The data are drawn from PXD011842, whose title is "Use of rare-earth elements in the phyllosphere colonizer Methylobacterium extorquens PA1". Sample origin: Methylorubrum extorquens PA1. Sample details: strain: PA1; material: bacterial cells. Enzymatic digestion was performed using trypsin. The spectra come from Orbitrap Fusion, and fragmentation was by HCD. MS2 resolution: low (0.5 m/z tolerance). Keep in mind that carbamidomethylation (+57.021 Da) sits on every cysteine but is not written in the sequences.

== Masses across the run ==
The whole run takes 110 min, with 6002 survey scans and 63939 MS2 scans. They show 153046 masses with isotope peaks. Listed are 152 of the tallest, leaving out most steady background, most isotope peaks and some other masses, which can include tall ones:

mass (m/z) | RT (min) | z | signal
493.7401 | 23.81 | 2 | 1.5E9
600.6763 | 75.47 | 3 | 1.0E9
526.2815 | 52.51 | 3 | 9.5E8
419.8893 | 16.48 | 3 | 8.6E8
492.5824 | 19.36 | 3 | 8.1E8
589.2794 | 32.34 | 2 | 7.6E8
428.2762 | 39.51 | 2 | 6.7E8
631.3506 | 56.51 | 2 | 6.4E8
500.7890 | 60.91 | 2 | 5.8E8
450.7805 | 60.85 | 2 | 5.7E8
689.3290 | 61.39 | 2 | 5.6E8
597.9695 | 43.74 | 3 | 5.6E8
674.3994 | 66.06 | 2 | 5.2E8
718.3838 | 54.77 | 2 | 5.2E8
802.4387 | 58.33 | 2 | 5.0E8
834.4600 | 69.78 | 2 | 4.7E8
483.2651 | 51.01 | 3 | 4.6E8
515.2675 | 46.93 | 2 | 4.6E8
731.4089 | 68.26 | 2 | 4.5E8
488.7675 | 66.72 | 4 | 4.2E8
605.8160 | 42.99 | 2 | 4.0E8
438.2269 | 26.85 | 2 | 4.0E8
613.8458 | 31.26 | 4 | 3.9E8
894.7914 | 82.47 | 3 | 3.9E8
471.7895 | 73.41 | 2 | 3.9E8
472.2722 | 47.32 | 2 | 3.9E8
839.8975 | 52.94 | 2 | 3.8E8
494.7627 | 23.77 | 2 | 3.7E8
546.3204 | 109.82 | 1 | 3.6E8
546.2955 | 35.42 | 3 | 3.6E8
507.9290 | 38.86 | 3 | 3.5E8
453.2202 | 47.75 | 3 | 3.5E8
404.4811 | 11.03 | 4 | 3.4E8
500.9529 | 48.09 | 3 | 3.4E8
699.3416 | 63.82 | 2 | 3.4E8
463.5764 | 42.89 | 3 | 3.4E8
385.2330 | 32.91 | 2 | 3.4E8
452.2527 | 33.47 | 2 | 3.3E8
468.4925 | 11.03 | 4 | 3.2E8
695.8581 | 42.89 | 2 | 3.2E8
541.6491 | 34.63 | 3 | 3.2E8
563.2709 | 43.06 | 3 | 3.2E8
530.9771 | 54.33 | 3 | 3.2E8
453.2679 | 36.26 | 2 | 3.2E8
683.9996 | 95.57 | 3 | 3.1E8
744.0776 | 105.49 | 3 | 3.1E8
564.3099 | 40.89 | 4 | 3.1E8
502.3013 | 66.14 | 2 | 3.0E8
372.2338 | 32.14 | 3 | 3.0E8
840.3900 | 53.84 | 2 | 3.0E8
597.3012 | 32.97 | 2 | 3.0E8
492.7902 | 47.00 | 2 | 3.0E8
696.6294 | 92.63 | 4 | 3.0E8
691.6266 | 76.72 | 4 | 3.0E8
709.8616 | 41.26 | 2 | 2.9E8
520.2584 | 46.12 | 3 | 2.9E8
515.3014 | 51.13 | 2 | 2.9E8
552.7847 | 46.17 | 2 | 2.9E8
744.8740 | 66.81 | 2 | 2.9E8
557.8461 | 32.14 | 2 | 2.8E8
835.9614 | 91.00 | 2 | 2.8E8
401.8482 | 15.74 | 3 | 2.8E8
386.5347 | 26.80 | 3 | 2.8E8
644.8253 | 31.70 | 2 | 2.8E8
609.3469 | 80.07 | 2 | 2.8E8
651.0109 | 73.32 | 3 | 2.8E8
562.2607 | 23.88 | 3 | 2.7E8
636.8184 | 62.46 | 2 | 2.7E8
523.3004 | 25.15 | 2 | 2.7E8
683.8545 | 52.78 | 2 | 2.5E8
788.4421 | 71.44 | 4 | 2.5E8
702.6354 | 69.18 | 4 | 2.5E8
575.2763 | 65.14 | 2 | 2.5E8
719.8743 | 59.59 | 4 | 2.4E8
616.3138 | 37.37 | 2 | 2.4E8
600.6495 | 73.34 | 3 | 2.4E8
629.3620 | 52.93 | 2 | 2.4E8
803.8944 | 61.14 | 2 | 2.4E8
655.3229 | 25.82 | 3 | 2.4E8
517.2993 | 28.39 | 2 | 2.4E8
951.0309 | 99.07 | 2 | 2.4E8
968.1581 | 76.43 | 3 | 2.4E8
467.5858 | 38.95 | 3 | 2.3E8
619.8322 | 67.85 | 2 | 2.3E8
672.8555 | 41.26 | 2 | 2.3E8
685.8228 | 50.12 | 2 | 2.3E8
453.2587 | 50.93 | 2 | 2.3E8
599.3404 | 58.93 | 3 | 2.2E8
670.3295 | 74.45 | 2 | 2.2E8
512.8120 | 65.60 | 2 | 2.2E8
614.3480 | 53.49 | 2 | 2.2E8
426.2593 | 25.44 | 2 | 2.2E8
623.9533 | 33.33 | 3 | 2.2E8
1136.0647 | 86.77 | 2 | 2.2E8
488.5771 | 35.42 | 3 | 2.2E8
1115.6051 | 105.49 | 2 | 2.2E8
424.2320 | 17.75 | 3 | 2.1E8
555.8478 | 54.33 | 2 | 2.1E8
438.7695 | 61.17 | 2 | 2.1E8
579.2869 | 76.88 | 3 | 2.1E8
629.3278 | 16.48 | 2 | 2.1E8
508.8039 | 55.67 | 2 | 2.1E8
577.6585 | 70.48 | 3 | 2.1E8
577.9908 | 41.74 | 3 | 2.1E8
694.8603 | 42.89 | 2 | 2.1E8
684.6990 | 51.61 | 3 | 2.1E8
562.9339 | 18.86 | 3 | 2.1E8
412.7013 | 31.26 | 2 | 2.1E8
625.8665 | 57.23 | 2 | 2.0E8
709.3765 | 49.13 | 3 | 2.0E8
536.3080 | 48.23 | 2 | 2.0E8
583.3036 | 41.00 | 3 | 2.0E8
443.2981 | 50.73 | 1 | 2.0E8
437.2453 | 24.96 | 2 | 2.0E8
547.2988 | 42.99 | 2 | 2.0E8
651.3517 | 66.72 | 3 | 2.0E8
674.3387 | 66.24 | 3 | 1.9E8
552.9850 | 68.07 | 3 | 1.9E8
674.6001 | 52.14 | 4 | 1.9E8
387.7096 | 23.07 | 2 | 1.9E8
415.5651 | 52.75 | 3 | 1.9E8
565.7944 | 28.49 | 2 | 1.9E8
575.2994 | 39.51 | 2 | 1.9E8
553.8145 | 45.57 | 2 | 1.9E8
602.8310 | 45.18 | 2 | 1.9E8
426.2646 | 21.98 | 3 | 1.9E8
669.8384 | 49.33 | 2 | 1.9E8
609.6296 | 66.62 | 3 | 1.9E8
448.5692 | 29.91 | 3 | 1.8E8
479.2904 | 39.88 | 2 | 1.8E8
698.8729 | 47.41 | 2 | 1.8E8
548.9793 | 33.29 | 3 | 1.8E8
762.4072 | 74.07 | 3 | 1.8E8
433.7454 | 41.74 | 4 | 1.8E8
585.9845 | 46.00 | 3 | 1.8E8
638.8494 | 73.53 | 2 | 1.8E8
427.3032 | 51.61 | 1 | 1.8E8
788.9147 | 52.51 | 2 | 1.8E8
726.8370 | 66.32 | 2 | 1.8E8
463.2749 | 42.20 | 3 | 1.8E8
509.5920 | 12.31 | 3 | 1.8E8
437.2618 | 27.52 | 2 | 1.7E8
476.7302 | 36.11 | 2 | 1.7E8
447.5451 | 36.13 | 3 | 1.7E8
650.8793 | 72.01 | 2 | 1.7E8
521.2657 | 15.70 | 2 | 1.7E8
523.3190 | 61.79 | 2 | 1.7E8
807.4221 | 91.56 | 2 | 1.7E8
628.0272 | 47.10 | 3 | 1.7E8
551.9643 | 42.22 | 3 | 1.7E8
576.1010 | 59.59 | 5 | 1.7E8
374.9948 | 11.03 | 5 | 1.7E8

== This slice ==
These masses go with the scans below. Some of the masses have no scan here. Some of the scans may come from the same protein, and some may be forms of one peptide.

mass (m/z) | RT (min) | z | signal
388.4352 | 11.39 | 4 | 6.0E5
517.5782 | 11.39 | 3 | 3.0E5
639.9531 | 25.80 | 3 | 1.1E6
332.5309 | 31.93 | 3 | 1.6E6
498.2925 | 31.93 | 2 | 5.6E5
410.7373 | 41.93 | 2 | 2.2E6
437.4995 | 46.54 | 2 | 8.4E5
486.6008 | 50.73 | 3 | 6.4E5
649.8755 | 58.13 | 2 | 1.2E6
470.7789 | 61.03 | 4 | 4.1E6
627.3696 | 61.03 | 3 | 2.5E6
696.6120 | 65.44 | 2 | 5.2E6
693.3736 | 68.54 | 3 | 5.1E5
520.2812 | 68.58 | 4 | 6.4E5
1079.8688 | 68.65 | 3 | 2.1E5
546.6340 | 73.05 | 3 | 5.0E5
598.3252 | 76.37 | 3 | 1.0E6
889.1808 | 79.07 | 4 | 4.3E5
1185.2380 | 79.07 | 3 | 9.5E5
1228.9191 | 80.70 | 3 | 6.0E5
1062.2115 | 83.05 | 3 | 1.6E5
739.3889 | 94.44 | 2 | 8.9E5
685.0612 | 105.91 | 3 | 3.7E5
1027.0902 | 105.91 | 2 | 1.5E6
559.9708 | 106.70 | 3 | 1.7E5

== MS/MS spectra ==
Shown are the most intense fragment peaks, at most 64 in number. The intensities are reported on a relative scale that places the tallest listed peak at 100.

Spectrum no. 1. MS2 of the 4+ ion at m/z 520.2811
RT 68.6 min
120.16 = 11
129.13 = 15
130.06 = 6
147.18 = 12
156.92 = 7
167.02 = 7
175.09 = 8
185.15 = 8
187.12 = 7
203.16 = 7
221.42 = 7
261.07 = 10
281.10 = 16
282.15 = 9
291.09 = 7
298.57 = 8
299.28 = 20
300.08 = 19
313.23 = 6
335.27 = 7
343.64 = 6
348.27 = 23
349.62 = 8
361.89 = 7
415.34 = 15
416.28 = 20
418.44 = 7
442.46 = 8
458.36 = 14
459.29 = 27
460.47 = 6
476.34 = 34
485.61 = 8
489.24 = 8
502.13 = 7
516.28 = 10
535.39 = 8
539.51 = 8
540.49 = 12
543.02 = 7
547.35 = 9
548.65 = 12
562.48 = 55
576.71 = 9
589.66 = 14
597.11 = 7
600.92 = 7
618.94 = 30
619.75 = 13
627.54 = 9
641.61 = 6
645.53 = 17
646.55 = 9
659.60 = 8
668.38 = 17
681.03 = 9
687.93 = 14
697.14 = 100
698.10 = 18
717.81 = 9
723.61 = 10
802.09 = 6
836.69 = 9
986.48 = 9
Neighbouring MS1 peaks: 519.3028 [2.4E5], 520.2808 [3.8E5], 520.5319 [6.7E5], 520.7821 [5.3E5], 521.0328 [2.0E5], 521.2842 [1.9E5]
Proposed peptides:
* ERFPDVELHLVGPLQSNK (almost certain)
From: Pyridoxal phosphate homeostasis protein (KEC54_09070, A0AAX3WN76, Methylorubrum extorquens)
Interpreted peaks: 697.14 b12²⁺, 562.48 b9²⁺, 476.34 y4, 618.94 b10²⁺, 459.29 y4-NH3 or b12-H2O³⁺, 348.27 y3, 416.28 b3-NH3, 645.53 b5, 415.34 b3-H2O, 129.13 y1-H2O, 687.93 b12-H2O²⁺, 458.36 y4-H2O, 147.18 y1, 120.16 immonium F, 261.07 y2, 717.81 y13²⁺, 986.48 b8, 646.55 b5 M+1, 802.09 b14²⁺

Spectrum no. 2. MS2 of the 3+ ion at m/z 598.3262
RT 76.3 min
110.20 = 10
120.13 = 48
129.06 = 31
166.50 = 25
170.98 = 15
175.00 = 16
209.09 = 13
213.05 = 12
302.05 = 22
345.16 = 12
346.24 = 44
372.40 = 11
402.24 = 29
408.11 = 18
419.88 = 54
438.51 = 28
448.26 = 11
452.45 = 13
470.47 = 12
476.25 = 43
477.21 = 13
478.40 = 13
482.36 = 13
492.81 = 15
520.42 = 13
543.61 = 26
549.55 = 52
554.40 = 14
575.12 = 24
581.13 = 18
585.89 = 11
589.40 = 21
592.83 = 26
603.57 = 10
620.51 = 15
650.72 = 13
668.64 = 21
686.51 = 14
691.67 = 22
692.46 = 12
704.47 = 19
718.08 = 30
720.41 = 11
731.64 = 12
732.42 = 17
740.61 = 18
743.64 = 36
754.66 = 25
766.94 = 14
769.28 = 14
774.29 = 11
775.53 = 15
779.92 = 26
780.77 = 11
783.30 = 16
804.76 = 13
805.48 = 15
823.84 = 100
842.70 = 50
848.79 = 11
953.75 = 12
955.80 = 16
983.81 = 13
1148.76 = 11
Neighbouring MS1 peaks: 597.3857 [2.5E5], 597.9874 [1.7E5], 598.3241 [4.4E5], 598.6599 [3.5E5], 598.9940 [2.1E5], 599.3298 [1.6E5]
Relative to scan 1, this peptide measures about 285.14 Da lighter. Shared peaks include that scan's y4. Shifted by that mass, divided by the ion's charge: that scan's b9²⁺ to 419.88 (b7²⁺ here), b12²⁺ to 554.40 (b10²⁺ here).
Proposed peptides:
* FPDVELHLVGPLQSNK (almost certain)
From: Pyridoxal phosphate homeostasis protein (KEC54_09070, A0AAX3WN76, Methylorubrum extorquens)
Interpreted peaks: 823.84 y15²⁺, 419.88 b7²⁺, 549.55 y15³⁺, 842.70 y8, 120.13 immonium F, 476.25 y4, 743.64 y7, 129.06 y1-H2O, 589.40 y5, 955.80 y9, 175.00 y3²⁺, 686.51 y6, 554.40 b10²⁺, 766.94 b14²⁺, 478.40 y9²⁺, 477.21 y4 M+1, 650.72 b12-H2O²⁺, 372.40 y7²⁺, 110.20 immonium H

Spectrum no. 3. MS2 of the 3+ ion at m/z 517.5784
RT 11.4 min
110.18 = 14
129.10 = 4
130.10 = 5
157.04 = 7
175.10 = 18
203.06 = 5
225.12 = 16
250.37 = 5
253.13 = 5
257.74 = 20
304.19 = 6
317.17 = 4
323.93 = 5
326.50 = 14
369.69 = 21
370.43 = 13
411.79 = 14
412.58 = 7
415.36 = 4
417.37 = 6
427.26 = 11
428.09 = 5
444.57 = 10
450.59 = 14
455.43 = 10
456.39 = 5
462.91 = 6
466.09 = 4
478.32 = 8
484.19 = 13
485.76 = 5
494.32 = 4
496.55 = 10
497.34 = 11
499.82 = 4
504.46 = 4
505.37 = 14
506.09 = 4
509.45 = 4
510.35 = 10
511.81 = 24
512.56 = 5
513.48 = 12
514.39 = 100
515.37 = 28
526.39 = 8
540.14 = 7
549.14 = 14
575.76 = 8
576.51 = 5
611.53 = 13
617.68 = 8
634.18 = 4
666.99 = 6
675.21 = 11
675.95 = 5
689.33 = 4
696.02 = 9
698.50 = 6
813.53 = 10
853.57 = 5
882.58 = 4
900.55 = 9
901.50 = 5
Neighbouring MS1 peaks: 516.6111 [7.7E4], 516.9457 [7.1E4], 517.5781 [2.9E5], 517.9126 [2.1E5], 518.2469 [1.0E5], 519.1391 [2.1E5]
Proposed peptides:
* TTDHATAN[Deamidated]SHPLER (almost certain)
From: Arabinose ABC transporter permease (BK022_07700, A0A1S1P7K4, Methylorubrum extorquens)
Interpreted peaks: 514.39 y4, 515.37 y4 M+1, 511.81 precursor-H2O³⁺, 257.74 y4²⁺, 175.10 y1, 450.59 y12³⁺ or b9²⁺, 549.14 y10²⁺, 326.50 y5²⁺, 110.18 immonium H, 484.19 y13³⁺, 513.48 y9²⁺, 497.34 y4-NH3, 675.21 y12²⁺, 427.26 y7²⁺ or a4, 813.53 b8, 455.43 b4, 510.35 b10-H2O²⁺, 900.55 b9, 526.39 b5, 617.68 y11²⁺, 417.37 y3, 462.91 y8²⁺, 698.50 b7, 304.19 y2, 853.57 y7, 901.50 b9 M+1

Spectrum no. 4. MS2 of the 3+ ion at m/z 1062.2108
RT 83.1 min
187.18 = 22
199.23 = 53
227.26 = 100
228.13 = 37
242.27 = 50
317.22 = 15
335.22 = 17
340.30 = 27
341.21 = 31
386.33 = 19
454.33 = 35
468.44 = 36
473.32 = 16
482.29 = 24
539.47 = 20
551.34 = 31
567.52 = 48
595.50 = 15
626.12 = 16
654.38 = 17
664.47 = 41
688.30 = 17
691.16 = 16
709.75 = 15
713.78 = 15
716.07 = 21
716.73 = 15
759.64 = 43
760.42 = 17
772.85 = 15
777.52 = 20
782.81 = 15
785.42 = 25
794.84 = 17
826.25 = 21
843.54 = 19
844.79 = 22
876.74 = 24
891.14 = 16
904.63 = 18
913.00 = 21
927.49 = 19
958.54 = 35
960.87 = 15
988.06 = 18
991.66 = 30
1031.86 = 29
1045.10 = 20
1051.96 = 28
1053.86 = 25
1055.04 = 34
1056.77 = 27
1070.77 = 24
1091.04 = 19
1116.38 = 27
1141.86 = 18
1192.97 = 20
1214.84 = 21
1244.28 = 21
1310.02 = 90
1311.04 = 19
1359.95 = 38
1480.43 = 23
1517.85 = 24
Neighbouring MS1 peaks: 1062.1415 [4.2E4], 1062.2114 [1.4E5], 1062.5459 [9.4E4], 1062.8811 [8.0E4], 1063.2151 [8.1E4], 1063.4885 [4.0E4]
Proposed peptides:
* LLIQVNTGDETQKAGVSPDQVDVLLSECR (almost certain)
From: Pyridoxal phosphate homeostasis protein (KEC54_09070, A0AAX3WN76, Methylorubrum extorquens)
Interpreted peaks: 227.26 b2, 1310.02 y24²⁺, 199.23 a2, 567.52 b5, 759.64 y13²⁺, 664.47 y5, 468.44 b4, 551.34 y4, 991.66 y8, 1051.96 y19²⁺, 1116.38 y20²⁺, 340.30 b3, 1517.85 y13, 716.07 y12²⁺, 777.52 y6, 539.47 a5, 335.22 y2, 317.22 y2-H2O

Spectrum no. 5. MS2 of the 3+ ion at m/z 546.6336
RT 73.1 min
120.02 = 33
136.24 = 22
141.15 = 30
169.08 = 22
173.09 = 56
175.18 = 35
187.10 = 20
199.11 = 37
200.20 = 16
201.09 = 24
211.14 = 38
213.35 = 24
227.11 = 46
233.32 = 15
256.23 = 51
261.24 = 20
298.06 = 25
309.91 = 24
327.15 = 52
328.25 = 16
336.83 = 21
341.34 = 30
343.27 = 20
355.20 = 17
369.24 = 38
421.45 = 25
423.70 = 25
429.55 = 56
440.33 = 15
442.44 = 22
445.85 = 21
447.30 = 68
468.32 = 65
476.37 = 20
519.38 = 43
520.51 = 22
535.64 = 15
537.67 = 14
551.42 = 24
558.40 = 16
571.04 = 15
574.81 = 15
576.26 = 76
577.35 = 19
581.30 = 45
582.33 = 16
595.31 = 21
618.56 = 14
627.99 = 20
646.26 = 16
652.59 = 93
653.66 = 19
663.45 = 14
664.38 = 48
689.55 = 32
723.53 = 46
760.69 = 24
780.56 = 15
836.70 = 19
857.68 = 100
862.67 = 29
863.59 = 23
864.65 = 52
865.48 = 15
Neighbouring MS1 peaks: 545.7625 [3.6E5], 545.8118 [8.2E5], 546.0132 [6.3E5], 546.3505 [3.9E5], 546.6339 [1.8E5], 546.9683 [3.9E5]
Proposed peptides:
* TVPAEGILPALESGQR (almost certain)
From: Pyridoxal phosphate homeostasis protein (KEC54_09070, A0AAX3WN76, Methylorubrum extorquens)
Interpreted peaks: 576.26 y5, 447.30 y4, 429.55 y8²⁺, 173.09 a2, 723.53 b15-H2O²⁺, 369.24 b4, 175.18 y1, 689.55 y6, 201.09 b2, 343.27 y3-NH3, 577.35 y5 M+1, 571.04 y11²⁺

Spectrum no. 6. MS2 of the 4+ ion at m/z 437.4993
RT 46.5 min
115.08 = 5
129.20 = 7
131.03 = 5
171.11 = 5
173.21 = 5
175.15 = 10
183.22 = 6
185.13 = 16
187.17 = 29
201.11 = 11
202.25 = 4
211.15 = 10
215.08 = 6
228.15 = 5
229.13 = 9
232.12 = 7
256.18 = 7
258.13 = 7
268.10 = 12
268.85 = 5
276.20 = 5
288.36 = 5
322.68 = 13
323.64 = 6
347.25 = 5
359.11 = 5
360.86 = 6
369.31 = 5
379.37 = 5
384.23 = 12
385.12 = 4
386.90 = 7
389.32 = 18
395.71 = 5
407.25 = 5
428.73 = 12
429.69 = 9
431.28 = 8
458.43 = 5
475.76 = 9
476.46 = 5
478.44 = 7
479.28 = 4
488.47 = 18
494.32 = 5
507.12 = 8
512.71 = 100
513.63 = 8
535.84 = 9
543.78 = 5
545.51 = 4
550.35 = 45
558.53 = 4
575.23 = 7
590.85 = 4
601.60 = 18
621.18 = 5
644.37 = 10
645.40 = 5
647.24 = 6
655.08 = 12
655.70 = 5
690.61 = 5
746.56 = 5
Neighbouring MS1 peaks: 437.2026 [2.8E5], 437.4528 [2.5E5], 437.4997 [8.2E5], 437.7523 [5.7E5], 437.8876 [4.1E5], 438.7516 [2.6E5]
Proposed peptides: unidentified

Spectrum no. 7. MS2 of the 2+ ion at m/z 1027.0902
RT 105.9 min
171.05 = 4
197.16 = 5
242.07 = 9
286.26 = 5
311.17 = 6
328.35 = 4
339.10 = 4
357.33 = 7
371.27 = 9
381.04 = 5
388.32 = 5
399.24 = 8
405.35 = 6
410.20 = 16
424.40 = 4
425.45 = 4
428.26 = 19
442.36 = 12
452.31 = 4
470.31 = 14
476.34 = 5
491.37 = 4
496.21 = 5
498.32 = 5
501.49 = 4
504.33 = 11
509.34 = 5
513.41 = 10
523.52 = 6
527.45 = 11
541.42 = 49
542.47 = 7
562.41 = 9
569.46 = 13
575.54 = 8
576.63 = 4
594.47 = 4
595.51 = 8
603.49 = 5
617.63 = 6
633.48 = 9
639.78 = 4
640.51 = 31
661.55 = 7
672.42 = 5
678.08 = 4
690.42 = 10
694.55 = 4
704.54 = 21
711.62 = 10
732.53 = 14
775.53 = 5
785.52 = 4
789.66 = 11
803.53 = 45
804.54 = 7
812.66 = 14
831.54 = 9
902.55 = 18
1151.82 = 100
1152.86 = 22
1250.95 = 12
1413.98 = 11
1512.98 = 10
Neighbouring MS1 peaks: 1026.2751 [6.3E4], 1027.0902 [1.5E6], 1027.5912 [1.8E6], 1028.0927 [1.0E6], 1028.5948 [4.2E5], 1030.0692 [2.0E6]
Proposed peptides:
* AAVADIVYVPLETPLLAAAR (almost certain)
From: Shikimate dehydrogenase (NADP(+)) (aroE, B7KUC5, Methylorubrum extorquens)
Interpreted peaks: 1151.82 y11, 541.42 b6, 803.53 b8, 640.51 b7, 1152.86 y11 M+1, 428.26 b5, 902.55 b9, 410.20 b5-H2O, 812.66 y8, 1250.95 y12, 1413.98 y13, 513.41 a6, 711.62 y7, 1512.98 y14, 371.27 y4-NH3, 542.47 b6 M+1, 804.54 b8 M+1, 523.52 b6-H2O, 775.53 a8, 388.32 y4, 501.49 y5, 694.55 y7-NH3, 785.52 b8-H2O

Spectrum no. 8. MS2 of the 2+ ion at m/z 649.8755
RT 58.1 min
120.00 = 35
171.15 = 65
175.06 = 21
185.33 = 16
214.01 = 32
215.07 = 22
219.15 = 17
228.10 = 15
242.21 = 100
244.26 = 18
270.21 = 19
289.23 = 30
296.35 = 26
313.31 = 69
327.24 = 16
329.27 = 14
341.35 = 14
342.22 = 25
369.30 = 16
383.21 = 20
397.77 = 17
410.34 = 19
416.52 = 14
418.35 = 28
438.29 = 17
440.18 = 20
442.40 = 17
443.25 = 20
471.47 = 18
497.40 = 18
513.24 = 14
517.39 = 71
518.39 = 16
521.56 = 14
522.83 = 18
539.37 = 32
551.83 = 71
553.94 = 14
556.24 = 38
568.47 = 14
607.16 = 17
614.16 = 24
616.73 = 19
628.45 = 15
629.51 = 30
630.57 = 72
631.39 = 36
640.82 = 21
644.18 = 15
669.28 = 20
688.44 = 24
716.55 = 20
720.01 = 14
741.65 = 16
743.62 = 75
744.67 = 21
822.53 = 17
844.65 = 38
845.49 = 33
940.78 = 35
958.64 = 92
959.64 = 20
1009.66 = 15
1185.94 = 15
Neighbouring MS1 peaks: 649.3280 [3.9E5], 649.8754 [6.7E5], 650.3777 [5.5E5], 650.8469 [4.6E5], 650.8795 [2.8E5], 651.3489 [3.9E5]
Proposed peptides:
* IGAVNTLIVEGGR (almost certain)
From: Shikimate dehydrogenase (NADP(+)) (aroE, B7KUC5, Methylorubrum extorquens)
Interpreted peaks: 242.21 b3, 958.64 y9, 743.62 y7, 630.57 y6, 517.39 y5, 313.31 a4, 171.15 b2, 844.65 y8, 556.24 b6, 631.39 y6 M+1, 214.01 a3 or y2-H2O, 289.23 y3, 418.35 y4, 640.82 precursor-H2O²⁺, 175.06 y1, 744.67 y7 M+1, 959.64 y9 M+1, 438.29 b5-NH3, 518.39 y5 M+1, 1185.94 y12, 341.35 b4

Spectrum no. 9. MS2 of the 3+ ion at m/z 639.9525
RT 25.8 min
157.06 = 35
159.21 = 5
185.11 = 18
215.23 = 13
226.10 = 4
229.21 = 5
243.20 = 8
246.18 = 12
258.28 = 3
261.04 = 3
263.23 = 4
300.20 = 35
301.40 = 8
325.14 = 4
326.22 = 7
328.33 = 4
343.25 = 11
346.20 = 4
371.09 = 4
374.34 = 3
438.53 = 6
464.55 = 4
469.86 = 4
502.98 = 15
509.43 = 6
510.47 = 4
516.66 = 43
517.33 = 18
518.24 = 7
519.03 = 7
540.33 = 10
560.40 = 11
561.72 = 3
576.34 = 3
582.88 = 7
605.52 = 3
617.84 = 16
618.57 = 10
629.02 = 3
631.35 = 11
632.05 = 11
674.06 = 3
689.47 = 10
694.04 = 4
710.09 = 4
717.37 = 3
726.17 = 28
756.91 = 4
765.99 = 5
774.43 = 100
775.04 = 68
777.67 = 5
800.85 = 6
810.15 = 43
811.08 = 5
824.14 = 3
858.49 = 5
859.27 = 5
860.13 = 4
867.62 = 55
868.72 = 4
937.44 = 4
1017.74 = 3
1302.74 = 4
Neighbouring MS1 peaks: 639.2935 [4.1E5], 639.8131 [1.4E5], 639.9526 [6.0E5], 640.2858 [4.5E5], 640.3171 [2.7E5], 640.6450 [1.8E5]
Proposed peptides:
* ALDAPSEDDEAESGREAR (almost certain)
From: Transcriptional regulator, MarR family (TK0001_3300, A0A1P8QTW5, Methylorubrum extorquens)
Interpreted peaks: 774.43 y14²⁺, 867.62 y16²⁺, 516.66 y14³⁺, 810.15 y15²⁺, 300.20 b3, 157.06 a2 or y1-H2O, 726.17 y13²⁺, 185.11 b2, 617.84 y11²⁺, 502.98 y9²⁺, 246.18 y2, 560.40 y10²⁺, 343.25 a4, 540.33 y15³⁺, 229.21 y2-NH3, 371.09 b4

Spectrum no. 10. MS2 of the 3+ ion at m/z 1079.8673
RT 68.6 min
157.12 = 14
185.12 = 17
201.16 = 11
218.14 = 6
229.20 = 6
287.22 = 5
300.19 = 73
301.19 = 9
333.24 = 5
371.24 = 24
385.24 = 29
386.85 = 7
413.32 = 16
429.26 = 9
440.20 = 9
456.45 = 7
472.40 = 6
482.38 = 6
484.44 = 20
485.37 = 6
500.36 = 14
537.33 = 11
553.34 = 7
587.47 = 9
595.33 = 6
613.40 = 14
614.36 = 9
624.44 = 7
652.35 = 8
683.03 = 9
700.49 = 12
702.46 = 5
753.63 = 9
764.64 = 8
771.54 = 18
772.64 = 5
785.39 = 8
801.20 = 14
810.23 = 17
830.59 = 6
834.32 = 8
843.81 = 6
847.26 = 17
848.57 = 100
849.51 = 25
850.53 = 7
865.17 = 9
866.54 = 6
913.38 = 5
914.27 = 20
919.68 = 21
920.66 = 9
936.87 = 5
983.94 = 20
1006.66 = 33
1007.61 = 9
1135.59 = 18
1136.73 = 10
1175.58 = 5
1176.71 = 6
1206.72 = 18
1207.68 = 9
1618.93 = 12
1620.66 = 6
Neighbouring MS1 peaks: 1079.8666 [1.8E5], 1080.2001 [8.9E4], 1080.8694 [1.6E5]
Proposed peptides: not identified

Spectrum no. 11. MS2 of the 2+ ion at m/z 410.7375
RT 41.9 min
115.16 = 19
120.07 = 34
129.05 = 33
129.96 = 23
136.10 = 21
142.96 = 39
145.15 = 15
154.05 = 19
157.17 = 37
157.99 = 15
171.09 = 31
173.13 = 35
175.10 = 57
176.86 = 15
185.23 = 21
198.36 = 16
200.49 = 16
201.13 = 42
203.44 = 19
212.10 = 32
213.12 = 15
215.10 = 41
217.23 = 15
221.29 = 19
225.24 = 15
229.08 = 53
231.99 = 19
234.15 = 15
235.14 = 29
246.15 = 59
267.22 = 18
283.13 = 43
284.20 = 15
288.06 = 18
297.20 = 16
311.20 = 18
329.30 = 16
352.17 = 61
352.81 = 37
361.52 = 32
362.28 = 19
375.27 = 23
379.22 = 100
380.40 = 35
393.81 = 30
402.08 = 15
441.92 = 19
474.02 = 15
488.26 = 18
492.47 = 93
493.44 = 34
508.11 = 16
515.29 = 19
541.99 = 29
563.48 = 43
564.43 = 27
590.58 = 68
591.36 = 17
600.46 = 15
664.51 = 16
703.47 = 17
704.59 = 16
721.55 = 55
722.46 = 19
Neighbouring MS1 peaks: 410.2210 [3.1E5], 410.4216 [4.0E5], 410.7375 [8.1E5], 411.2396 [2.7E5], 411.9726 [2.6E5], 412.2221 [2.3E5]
Proposed peptides:
* VGTAIFGR (almost certain)
From: Pyridoxal phosphate homeostasis protein (KEC54_09070, A0AAX3WN76, Methylorubrum extorquens)
Interpreted peaks: 379.22 y3, 492.47 y4, 175.10 y1, 721.55 y7, 563.48 y5, 157.17 b2, 380.40 y3 M+1, 120.07 immonium F, 493.44 y4 M+1, 129.05 a2, 361.52 y7²⁺, 722.46 y7 M+1, 311.20 b4-H2O, 329.30 b4, 664.51 y6, 402.08 precursor-H2O²⁺

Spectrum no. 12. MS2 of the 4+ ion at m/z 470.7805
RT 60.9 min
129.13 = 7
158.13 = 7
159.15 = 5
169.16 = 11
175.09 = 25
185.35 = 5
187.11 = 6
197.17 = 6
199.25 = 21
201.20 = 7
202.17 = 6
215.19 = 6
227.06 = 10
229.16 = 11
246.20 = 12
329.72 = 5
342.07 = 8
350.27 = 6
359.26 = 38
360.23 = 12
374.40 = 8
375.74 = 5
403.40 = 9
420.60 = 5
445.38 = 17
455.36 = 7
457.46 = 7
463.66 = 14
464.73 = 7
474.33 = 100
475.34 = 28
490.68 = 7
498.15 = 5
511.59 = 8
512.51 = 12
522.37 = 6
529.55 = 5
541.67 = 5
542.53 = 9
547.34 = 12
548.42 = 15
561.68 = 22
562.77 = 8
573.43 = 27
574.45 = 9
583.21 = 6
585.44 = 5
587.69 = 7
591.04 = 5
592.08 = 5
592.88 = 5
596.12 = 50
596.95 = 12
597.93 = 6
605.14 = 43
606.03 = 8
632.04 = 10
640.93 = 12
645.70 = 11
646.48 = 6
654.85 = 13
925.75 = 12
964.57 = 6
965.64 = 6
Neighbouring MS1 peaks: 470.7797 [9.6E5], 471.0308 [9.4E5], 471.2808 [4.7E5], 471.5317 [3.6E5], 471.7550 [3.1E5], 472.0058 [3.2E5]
Proposed peptides:
* LLDKGRLEPVSVVDLAR (almost certain)
From: Arabinose ABC transporter permease (BK022_07700, A0A1S1P7K4, Methylorubrum extorquens)
Interpreted peaks: 474.33 y4, 596.12 b11-H2O²⁺, 605.14 b11²⁺, 359.26 y3, 475.34 y4 M+1, 573.43 y5, 175.09 y1, 561.68 b10²⁺, 199.25 a2, 463.66 b8²⁺, 654.85 b12²⁺, 246.20 y2, 925.75 b8, 360.23 y3 M+1, 645.70 b12-H2O²⁺, 229.16 y2-NH3, 227.06 b2, 574.45 y5 M+1, 158.13 y1-NH3

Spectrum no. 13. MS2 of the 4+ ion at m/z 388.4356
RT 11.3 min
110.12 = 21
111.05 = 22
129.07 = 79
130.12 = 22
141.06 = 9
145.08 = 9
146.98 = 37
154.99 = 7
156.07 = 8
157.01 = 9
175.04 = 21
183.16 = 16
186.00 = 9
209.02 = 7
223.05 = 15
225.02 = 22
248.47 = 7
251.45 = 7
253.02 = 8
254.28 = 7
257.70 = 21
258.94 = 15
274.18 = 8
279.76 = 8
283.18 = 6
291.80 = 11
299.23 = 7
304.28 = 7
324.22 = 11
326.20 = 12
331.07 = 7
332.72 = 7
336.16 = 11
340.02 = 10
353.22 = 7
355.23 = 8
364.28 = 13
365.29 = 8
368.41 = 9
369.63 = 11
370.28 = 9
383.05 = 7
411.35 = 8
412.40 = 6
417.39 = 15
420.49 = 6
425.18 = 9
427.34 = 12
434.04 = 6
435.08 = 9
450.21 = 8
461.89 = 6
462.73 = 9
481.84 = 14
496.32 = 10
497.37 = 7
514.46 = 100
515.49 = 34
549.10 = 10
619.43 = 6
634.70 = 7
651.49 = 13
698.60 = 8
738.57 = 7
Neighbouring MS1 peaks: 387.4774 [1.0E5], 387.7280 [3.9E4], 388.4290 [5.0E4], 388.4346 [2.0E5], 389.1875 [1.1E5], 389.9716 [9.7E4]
The same neutral mass as scan 3, in a different charge state and at about the same time. Shared peaks include scan 3's b7, y2, y3, y4, y8²⁺ and y10²⁺.
Proposed peptides:
* TTDHATAN[Deamidated]SHPLER (highly likely)
From: Arabinose ABC transporter permease (BK022_07700, A0A1S1P7K4, Methylorubrum extorquens)
Interpreted peaks: 514.46 y4, 515.49 y4 M+1, 175.04 y1 or a2, 110.12 immonium H, 417.39 y3, 651.49 y5, 427.34 y7²⁺ or a4, 496.32 y4-H2O, 549.10 y10²⁺, 462.73 y8²⁺, 698.60 b7, 304.28 y2, 738.57 y6

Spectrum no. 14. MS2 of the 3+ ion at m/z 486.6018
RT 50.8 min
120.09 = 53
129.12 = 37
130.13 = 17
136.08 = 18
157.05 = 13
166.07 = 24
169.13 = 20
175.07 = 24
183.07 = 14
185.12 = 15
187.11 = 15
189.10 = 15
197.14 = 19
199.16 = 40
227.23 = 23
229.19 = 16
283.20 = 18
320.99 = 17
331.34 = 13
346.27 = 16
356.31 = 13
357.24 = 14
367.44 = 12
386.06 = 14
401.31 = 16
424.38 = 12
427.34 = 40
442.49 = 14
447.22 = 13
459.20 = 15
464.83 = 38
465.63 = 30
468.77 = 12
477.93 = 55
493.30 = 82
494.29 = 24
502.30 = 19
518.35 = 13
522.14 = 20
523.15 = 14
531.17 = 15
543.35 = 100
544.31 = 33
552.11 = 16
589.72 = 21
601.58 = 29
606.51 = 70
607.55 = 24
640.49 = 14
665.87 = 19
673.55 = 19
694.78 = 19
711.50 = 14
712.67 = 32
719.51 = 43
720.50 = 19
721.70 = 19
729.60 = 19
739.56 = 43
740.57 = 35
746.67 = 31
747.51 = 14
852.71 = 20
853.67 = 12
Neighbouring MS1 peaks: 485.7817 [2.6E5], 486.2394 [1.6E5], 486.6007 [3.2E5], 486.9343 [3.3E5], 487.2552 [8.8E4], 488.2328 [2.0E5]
Proposed peptides:
* RAEGEPVLLFNGR (highly likely)
From: Ribosomal RNA small subunit methyltransferase E (KEC54_04495, A0AAX3WJ21, Methylorubrum extorquens)
Interpreted peaks: 543.35 b5, 493.30 y4, 606.51 y5, 120.09 immonium F, 719.51 y6, 739.56 b7, 129.12 a1, 544.31 b5 M+1, 607.55 y5 M+1, 175.07 y1, 494.29 y4 M+1, 852.71 b8, 720.50 y6 M+1, 320.99 b6²⁺, 346.27 y3, 357.24 b3, 640.49 b6, 853.67 b8 M+1

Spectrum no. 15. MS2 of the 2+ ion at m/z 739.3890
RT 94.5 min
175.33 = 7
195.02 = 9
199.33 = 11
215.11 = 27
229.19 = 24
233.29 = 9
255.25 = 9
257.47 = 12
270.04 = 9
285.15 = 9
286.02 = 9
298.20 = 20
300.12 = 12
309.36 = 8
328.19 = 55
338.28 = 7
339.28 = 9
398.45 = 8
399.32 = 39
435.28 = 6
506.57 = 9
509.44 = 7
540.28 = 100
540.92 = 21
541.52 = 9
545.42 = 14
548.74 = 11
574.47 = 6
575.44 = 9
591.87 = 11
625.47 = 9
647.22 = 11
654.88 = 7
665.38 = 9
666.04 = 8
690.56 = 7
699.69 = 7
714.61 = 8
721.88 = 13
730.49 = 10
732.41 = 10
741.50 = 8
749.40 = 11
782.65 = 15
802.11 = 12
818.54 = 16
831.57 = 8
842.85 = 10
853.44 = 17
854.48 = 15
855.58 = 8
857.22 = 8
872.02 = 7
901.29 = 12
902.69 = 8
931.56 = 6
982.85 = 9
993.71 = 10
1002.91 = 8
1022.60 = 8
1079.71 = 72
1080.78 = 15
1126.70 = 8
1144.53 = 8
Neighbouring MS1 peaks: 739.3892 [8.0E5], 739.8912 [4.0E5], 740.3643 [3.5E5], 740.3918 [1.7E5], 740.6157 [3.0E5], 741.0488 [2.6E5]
Proposed peptides:
* IDVAPEAFEAFIR (almost certain)
From: Shikimate dehydrogenase (NADP(+)) (aroE, B7KUC5, Methylorubrum extorquens)
Interpreted peaks: 540.28 y9²⁺, 1079.71 y9, 328.19 b3, 399.32 b4, 229.19 b2, 853.44 y7, 782.65 y6, 1080.78 y9 M+1, 300.12 a3, 730.49 precursor-H2O²⁺, 625.47 b6 or y11²⁺, 506.57 y4, 175.33 y1, 435.28 y3

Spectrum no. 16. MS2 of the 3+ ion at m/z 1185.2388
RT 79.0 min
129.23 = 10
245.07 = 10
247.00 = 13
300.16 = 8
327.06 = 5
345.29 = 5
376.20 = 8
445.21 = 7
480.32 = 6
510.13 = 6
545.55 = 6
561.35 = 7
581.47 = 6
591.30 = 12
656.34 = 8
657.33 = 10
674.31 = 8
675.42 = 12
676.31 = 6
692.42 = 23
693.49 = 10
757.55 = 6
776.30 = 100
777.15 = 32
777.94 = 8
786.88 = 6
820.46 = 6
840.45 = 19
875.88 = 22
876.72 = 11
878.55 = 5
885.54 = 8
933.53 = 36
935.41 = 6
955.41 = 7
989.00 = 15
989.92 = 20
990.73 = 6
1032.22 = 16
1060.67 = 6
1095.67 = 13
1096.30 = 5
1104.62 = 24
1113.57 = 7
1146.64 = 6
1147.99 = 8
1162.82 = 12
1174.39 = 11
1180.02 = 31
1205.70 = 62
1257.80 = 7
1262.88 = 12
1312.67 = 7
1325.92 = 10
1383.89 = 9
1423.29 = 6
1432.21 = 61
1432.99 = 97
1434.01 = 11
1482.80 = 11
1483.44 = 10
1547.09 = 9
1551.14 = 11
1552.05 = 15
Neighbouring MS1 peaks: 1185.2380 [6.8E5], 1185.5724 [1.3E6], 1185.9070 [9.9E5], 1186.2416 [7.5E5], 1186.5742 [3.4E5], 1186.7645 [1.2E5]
Proposed peptides:
* MDESQTPDQISDQTLDAKPPVGEADVAAGLAEVR (highly likely)
From: Pyridoxal phosphate homeostasis protein (KEC54_09070, A0AAX3WN76, Methylorubrum extorquens)
Interpreted peaks: 776.30 y16²⁺, 1432.21 y28²⁺, 692.42 b6, 875.88 y18²⁺, 989.92 y20²⁺, 840.45 y17²⁺, 247.00 b2, 675.42 b6-NH3, 591.30 b5, 1551.14 y16, 693.49 b6 M+1, 1325.92 y26²⁺, 674.31 b6-H2O or b12²⁺, 885.54 y9, 376.20 b3, 445.21 b4-H2O, 1257.80 y13, 676.31 b6-NH3 M+1

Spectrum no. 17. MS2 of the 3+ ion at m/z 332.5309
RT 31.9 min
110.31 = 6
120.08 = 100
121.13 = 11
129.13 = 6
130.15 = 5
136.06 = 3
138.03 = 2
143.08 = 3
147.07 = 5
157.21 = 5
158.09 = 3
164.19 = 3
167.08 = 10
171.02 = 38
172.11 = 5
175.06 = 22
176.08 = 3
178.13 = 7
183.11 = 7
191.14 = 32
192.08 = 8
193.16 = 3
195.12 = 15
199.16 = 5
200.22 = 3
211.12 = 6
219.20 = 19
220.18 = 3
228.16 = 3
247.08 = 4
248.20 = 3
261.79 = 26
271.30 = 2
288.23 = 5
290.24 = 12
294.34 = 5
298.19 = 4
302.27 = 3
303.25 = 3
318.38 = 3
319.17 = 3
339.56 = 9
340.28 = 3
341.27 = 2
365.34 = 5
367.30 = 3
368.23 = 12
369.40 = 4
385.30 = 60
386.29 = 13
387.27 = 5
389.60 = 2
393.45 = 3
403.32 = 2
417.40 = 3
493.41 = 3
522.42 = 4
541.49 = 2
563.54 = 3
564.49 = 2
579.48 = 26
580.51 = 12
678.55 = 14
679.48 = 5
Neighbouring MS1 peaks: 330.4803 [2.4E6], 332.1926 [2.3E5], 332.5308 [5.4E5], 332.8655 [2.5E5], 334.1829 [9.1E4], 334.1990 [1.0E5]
Proposed peptides:
* AFVVGHPIR (almost certain)
From: Shikimate dehydrogenase (NADP(+)) (aroE, B7KUC5, Methylorubrum extorquens)
Interpreted peaks: 120.08 immonium F, 385.30 y3, 191.14 a2, 261.79 y4²⁺, 579.48 y5, 175.06 y1 or y4³⁺, 219.20 b2, 678.55 y6, 386.29 y3 M+1, 368.23 y3-NH3, 580.51 y5 M+1, 290.24 y5²⁺ or a3, 339.56 y6²⁺, 679.48 y6 M+1, 288.23 y2, 522.42 y4, 369.40 y3-NH3 M+1, 318.38 b3, 417.40 b4

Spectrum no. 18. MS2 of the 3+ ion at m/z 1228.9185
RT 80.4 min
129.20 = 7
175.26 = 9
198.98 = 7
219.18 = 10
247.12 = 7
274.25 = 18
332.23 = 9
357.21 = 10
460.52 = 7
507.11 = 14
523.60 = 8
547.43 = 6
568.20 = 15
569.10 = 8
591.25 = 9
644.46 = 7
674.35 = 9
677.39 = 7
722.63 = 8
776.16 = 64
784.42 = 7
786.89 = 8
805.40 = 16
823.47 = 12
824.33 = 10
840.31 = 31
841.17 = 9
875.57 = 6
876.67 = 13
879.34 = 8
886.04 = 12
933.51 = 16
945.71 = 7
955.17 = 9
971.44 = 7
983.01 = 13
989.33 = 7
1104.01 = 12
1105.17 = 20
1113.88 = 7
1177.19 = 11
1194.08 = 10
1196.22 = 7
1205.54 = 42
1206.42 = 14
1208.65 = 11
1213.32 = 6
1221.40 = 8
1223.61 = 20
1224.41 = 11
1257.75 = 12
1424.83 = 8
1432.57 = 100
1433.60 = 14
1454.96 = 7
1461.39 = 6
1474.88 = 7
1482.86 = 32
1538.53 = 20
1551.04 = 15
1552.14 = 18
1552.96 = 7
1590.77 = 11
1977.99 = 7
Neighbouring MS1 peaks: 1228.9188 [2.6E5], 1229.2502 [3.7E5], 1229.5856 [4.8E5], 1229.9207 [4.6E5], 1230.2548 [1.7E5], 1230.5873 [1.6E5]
Relative to scan 16, the neutral mass is about 131.04 Da heavier. The peaks in common include that scan's y13, y16, y16²⁺, y17²⁺ and y18²⁺. Shifted by that mass: that scan's b3 to 507.11 (b4 here), b6 to 823.47 (b7 here).
Proposed peptides:
* MMDESQTPDQISDQTLDAKPPVGEADVAAGLAEVR (highly likely)
From: Pyridoxal phosphate homeostasis protein (KEC54_09070, A0AAX3WN76, Methylorubrum extorquens)
Interpreted peaks: 776.16 y16²⁺, 1205.54 y24²⁺, 840.31 y17²⁺, 274.25 y2, 1552.14 y16 M+1, 805.40 b7-H2O, 1551.04 y16, 507.11 b4, 823.47 b7, 1257.75 y13, 1104.01 y22²⁺, 955.17 y28³⁺, 175.26 y1, 1196.22 y24-H2O²⁺, 1977.99 y20, 644.46 y6, 875.57 y18²⁺

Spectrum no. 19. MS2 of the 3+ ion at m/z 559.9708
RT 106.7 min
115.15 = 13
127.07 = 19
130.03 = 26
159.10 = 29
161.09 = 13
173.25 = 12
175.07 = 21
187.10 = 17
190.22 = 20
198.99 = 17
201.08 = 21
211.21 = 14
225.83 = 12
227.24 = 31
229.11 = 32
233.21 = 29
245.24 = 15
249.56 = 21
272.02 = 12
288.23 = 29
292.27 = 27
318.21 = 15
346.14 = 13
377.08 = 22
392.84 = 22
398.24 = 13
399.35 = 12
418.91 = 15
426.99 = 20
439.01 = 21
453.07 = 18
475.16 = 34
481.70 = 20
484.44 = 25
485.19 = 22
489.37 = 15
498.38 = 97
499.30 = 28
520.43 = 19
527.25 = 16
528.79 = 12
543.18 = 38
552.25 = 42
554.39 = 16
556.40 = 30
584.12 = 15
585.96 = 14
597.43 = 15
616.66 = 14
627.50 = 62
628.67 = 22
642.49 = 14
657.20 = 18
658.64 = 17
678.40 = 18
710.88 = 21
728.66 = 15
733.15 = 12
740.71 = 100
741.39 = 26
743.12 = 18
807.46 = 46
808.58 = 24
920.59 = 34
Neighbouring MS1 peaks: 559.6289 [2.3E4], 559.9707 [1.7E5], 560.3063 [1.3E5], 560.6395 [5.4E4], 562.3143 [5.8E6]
Proposed peptides:
* DHDAIWSILEPILR (almost certain)
From: GCN5-related N-acetyltransferase (TK0001_1528, A0A2N9ALU9, Methylorubrum extorquens)
Interpreted peaks: 740.71 y6, 498.38 y4, 627.50 y5, 552.25 b5, 159.10 immonium W, 288.23 y2, 499.30 y4 M+1, 628.67 y5 M+1, 175.07 y1, 127.07 b2²⁺

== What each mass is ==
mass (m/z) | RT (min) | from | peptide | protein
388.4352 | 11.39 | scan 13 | TTDHATAN[Deamidated]SHPLER | Arabinose ABC transporter permease (A0A1S1P7K4)
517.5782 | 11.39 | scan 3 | TTDHATAN[Deamidated]SHPLER | Arabinose ABC transporter permease (A0A1S1P7K4)
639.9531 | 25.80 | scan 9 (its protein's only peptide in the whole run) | ALDAPSEDDEAESGREAR | Transcriptional regulator, MarR family (A0A1P8QTW5) (rests on one peptide)
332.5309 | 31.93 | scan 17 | AFVVGHPIR | aroE
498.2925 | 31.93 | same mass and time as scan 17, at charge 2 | AFVVGHPIR | aroE
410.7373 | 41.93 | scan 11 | VGTAIFGR | Pyridoxal phosphate homeostasis protein (A0AAX3WN76)
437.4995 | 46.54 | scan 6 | unassigned | -
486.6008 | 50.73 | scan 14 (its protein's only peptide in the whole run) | RAEGEPVLLFNGR | Ribosomal RNA small subunit methyltransferase E (A0AAX3WJ21) (rests on one peptide)
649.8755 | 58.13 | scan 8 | IGAVNTLIVEGGR | aroE
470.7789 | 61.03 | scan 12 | LLDKGRLEPVSVVDLAR | Arabinose ABC transporter permease (A0A1S1P7K4)
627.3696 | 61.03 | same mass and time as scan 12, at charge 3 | LLDKGRLEPVSVVDLAR | Arabinose ABC transporter permease (A0A1S1P7K4)
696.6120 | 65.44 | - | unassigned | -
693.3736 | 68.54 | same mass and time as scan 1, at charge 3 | ERFPDVELHLVGPLQSNK | Pyridoxal phosphate homeostasis protein (A0AAX3WN76)
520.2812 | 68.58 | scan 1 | ERFPDVELHLVGPLQSNK | Pyridoxal phosphate homeostasis protein (A0AAX3WN76)
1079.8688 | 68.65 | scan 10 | unassigned | -
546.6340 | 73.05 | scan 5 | TVPAEGILPALESGQR | Pyridoxal phosphate homeostasis protein (A0AAX3WN76)
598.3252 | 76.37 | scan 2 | FPDVELHLVGPLQSNK | Pyridoxal phosphate homeostasis protein (A0AAX3WN76)
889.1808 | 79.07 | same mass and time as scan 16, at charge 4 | MDESQTPDQISDQTLDAKPPVGEADVAAGLAEVR | Pyridoxal phosphate homeostasis protein (A0AAX3WN76)
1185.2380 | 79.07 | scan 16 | MDESQTPDQISDQTLDAKPPVGEADVAAGLAEVR | Pyridoxal phosphate homeostasis protein (A0AAX3WN76)
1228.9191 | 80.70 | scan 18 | MMDESQTPDQISDQTLDAKPPVGEADVAAGLAEVR | Pyridoxal phosphate homeostasis protein (A0AAX3WN76)
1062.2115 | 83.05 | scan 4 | LLIQVNTGDETQKAGVSPDQVDVLLSECR | Pyridoxal phosphate homeostasis protein (A0AAX3WN76)
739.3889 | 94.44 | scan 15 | IDVAPEAFEAFIR | aroE
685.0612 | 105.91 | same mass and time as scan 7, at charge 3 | AAVADIVYVPLETPLLAAAR | aroE
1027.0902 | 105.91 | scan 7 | AAVADIVYVPLETPLLAAAR | aroE
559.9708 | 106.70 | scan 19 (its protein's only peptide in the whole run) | DHDAIWSILEPILR | GCN5-related N-acetyltransferase (A0A2N9ALU9) (rests on one peptide)

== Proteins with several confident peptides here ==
- Scans 1, 2, 4, 5, 11, 16 and 18: 7 peptides of Pyridoxal phosphate homeostasis protein (KEC54_09070, A0AAX3WN76, Methylorubrum extorquens). These scans cover residues 1-35, 60-75, 94-111, 147-175 and 235-242 of its 247 residues.
- Scans 3, 12 and 13: 2 peptides of Arabinose ABC transporter permease (BK022_07700, A0A1S1P7K4, Methylorubrum extorquens). These scans cover residues 2-15 and 236-252 of its 444 residues.
- Scans 7, 8, 15 and 17: 4 peptides of Shikimate dehydrogenase (NADP(+)) (aroE, B7KUC5, Methylorubrum extorquens). These scans cover residues 15-23, 47-59, 93-105 and 223-242 of its 288 residues.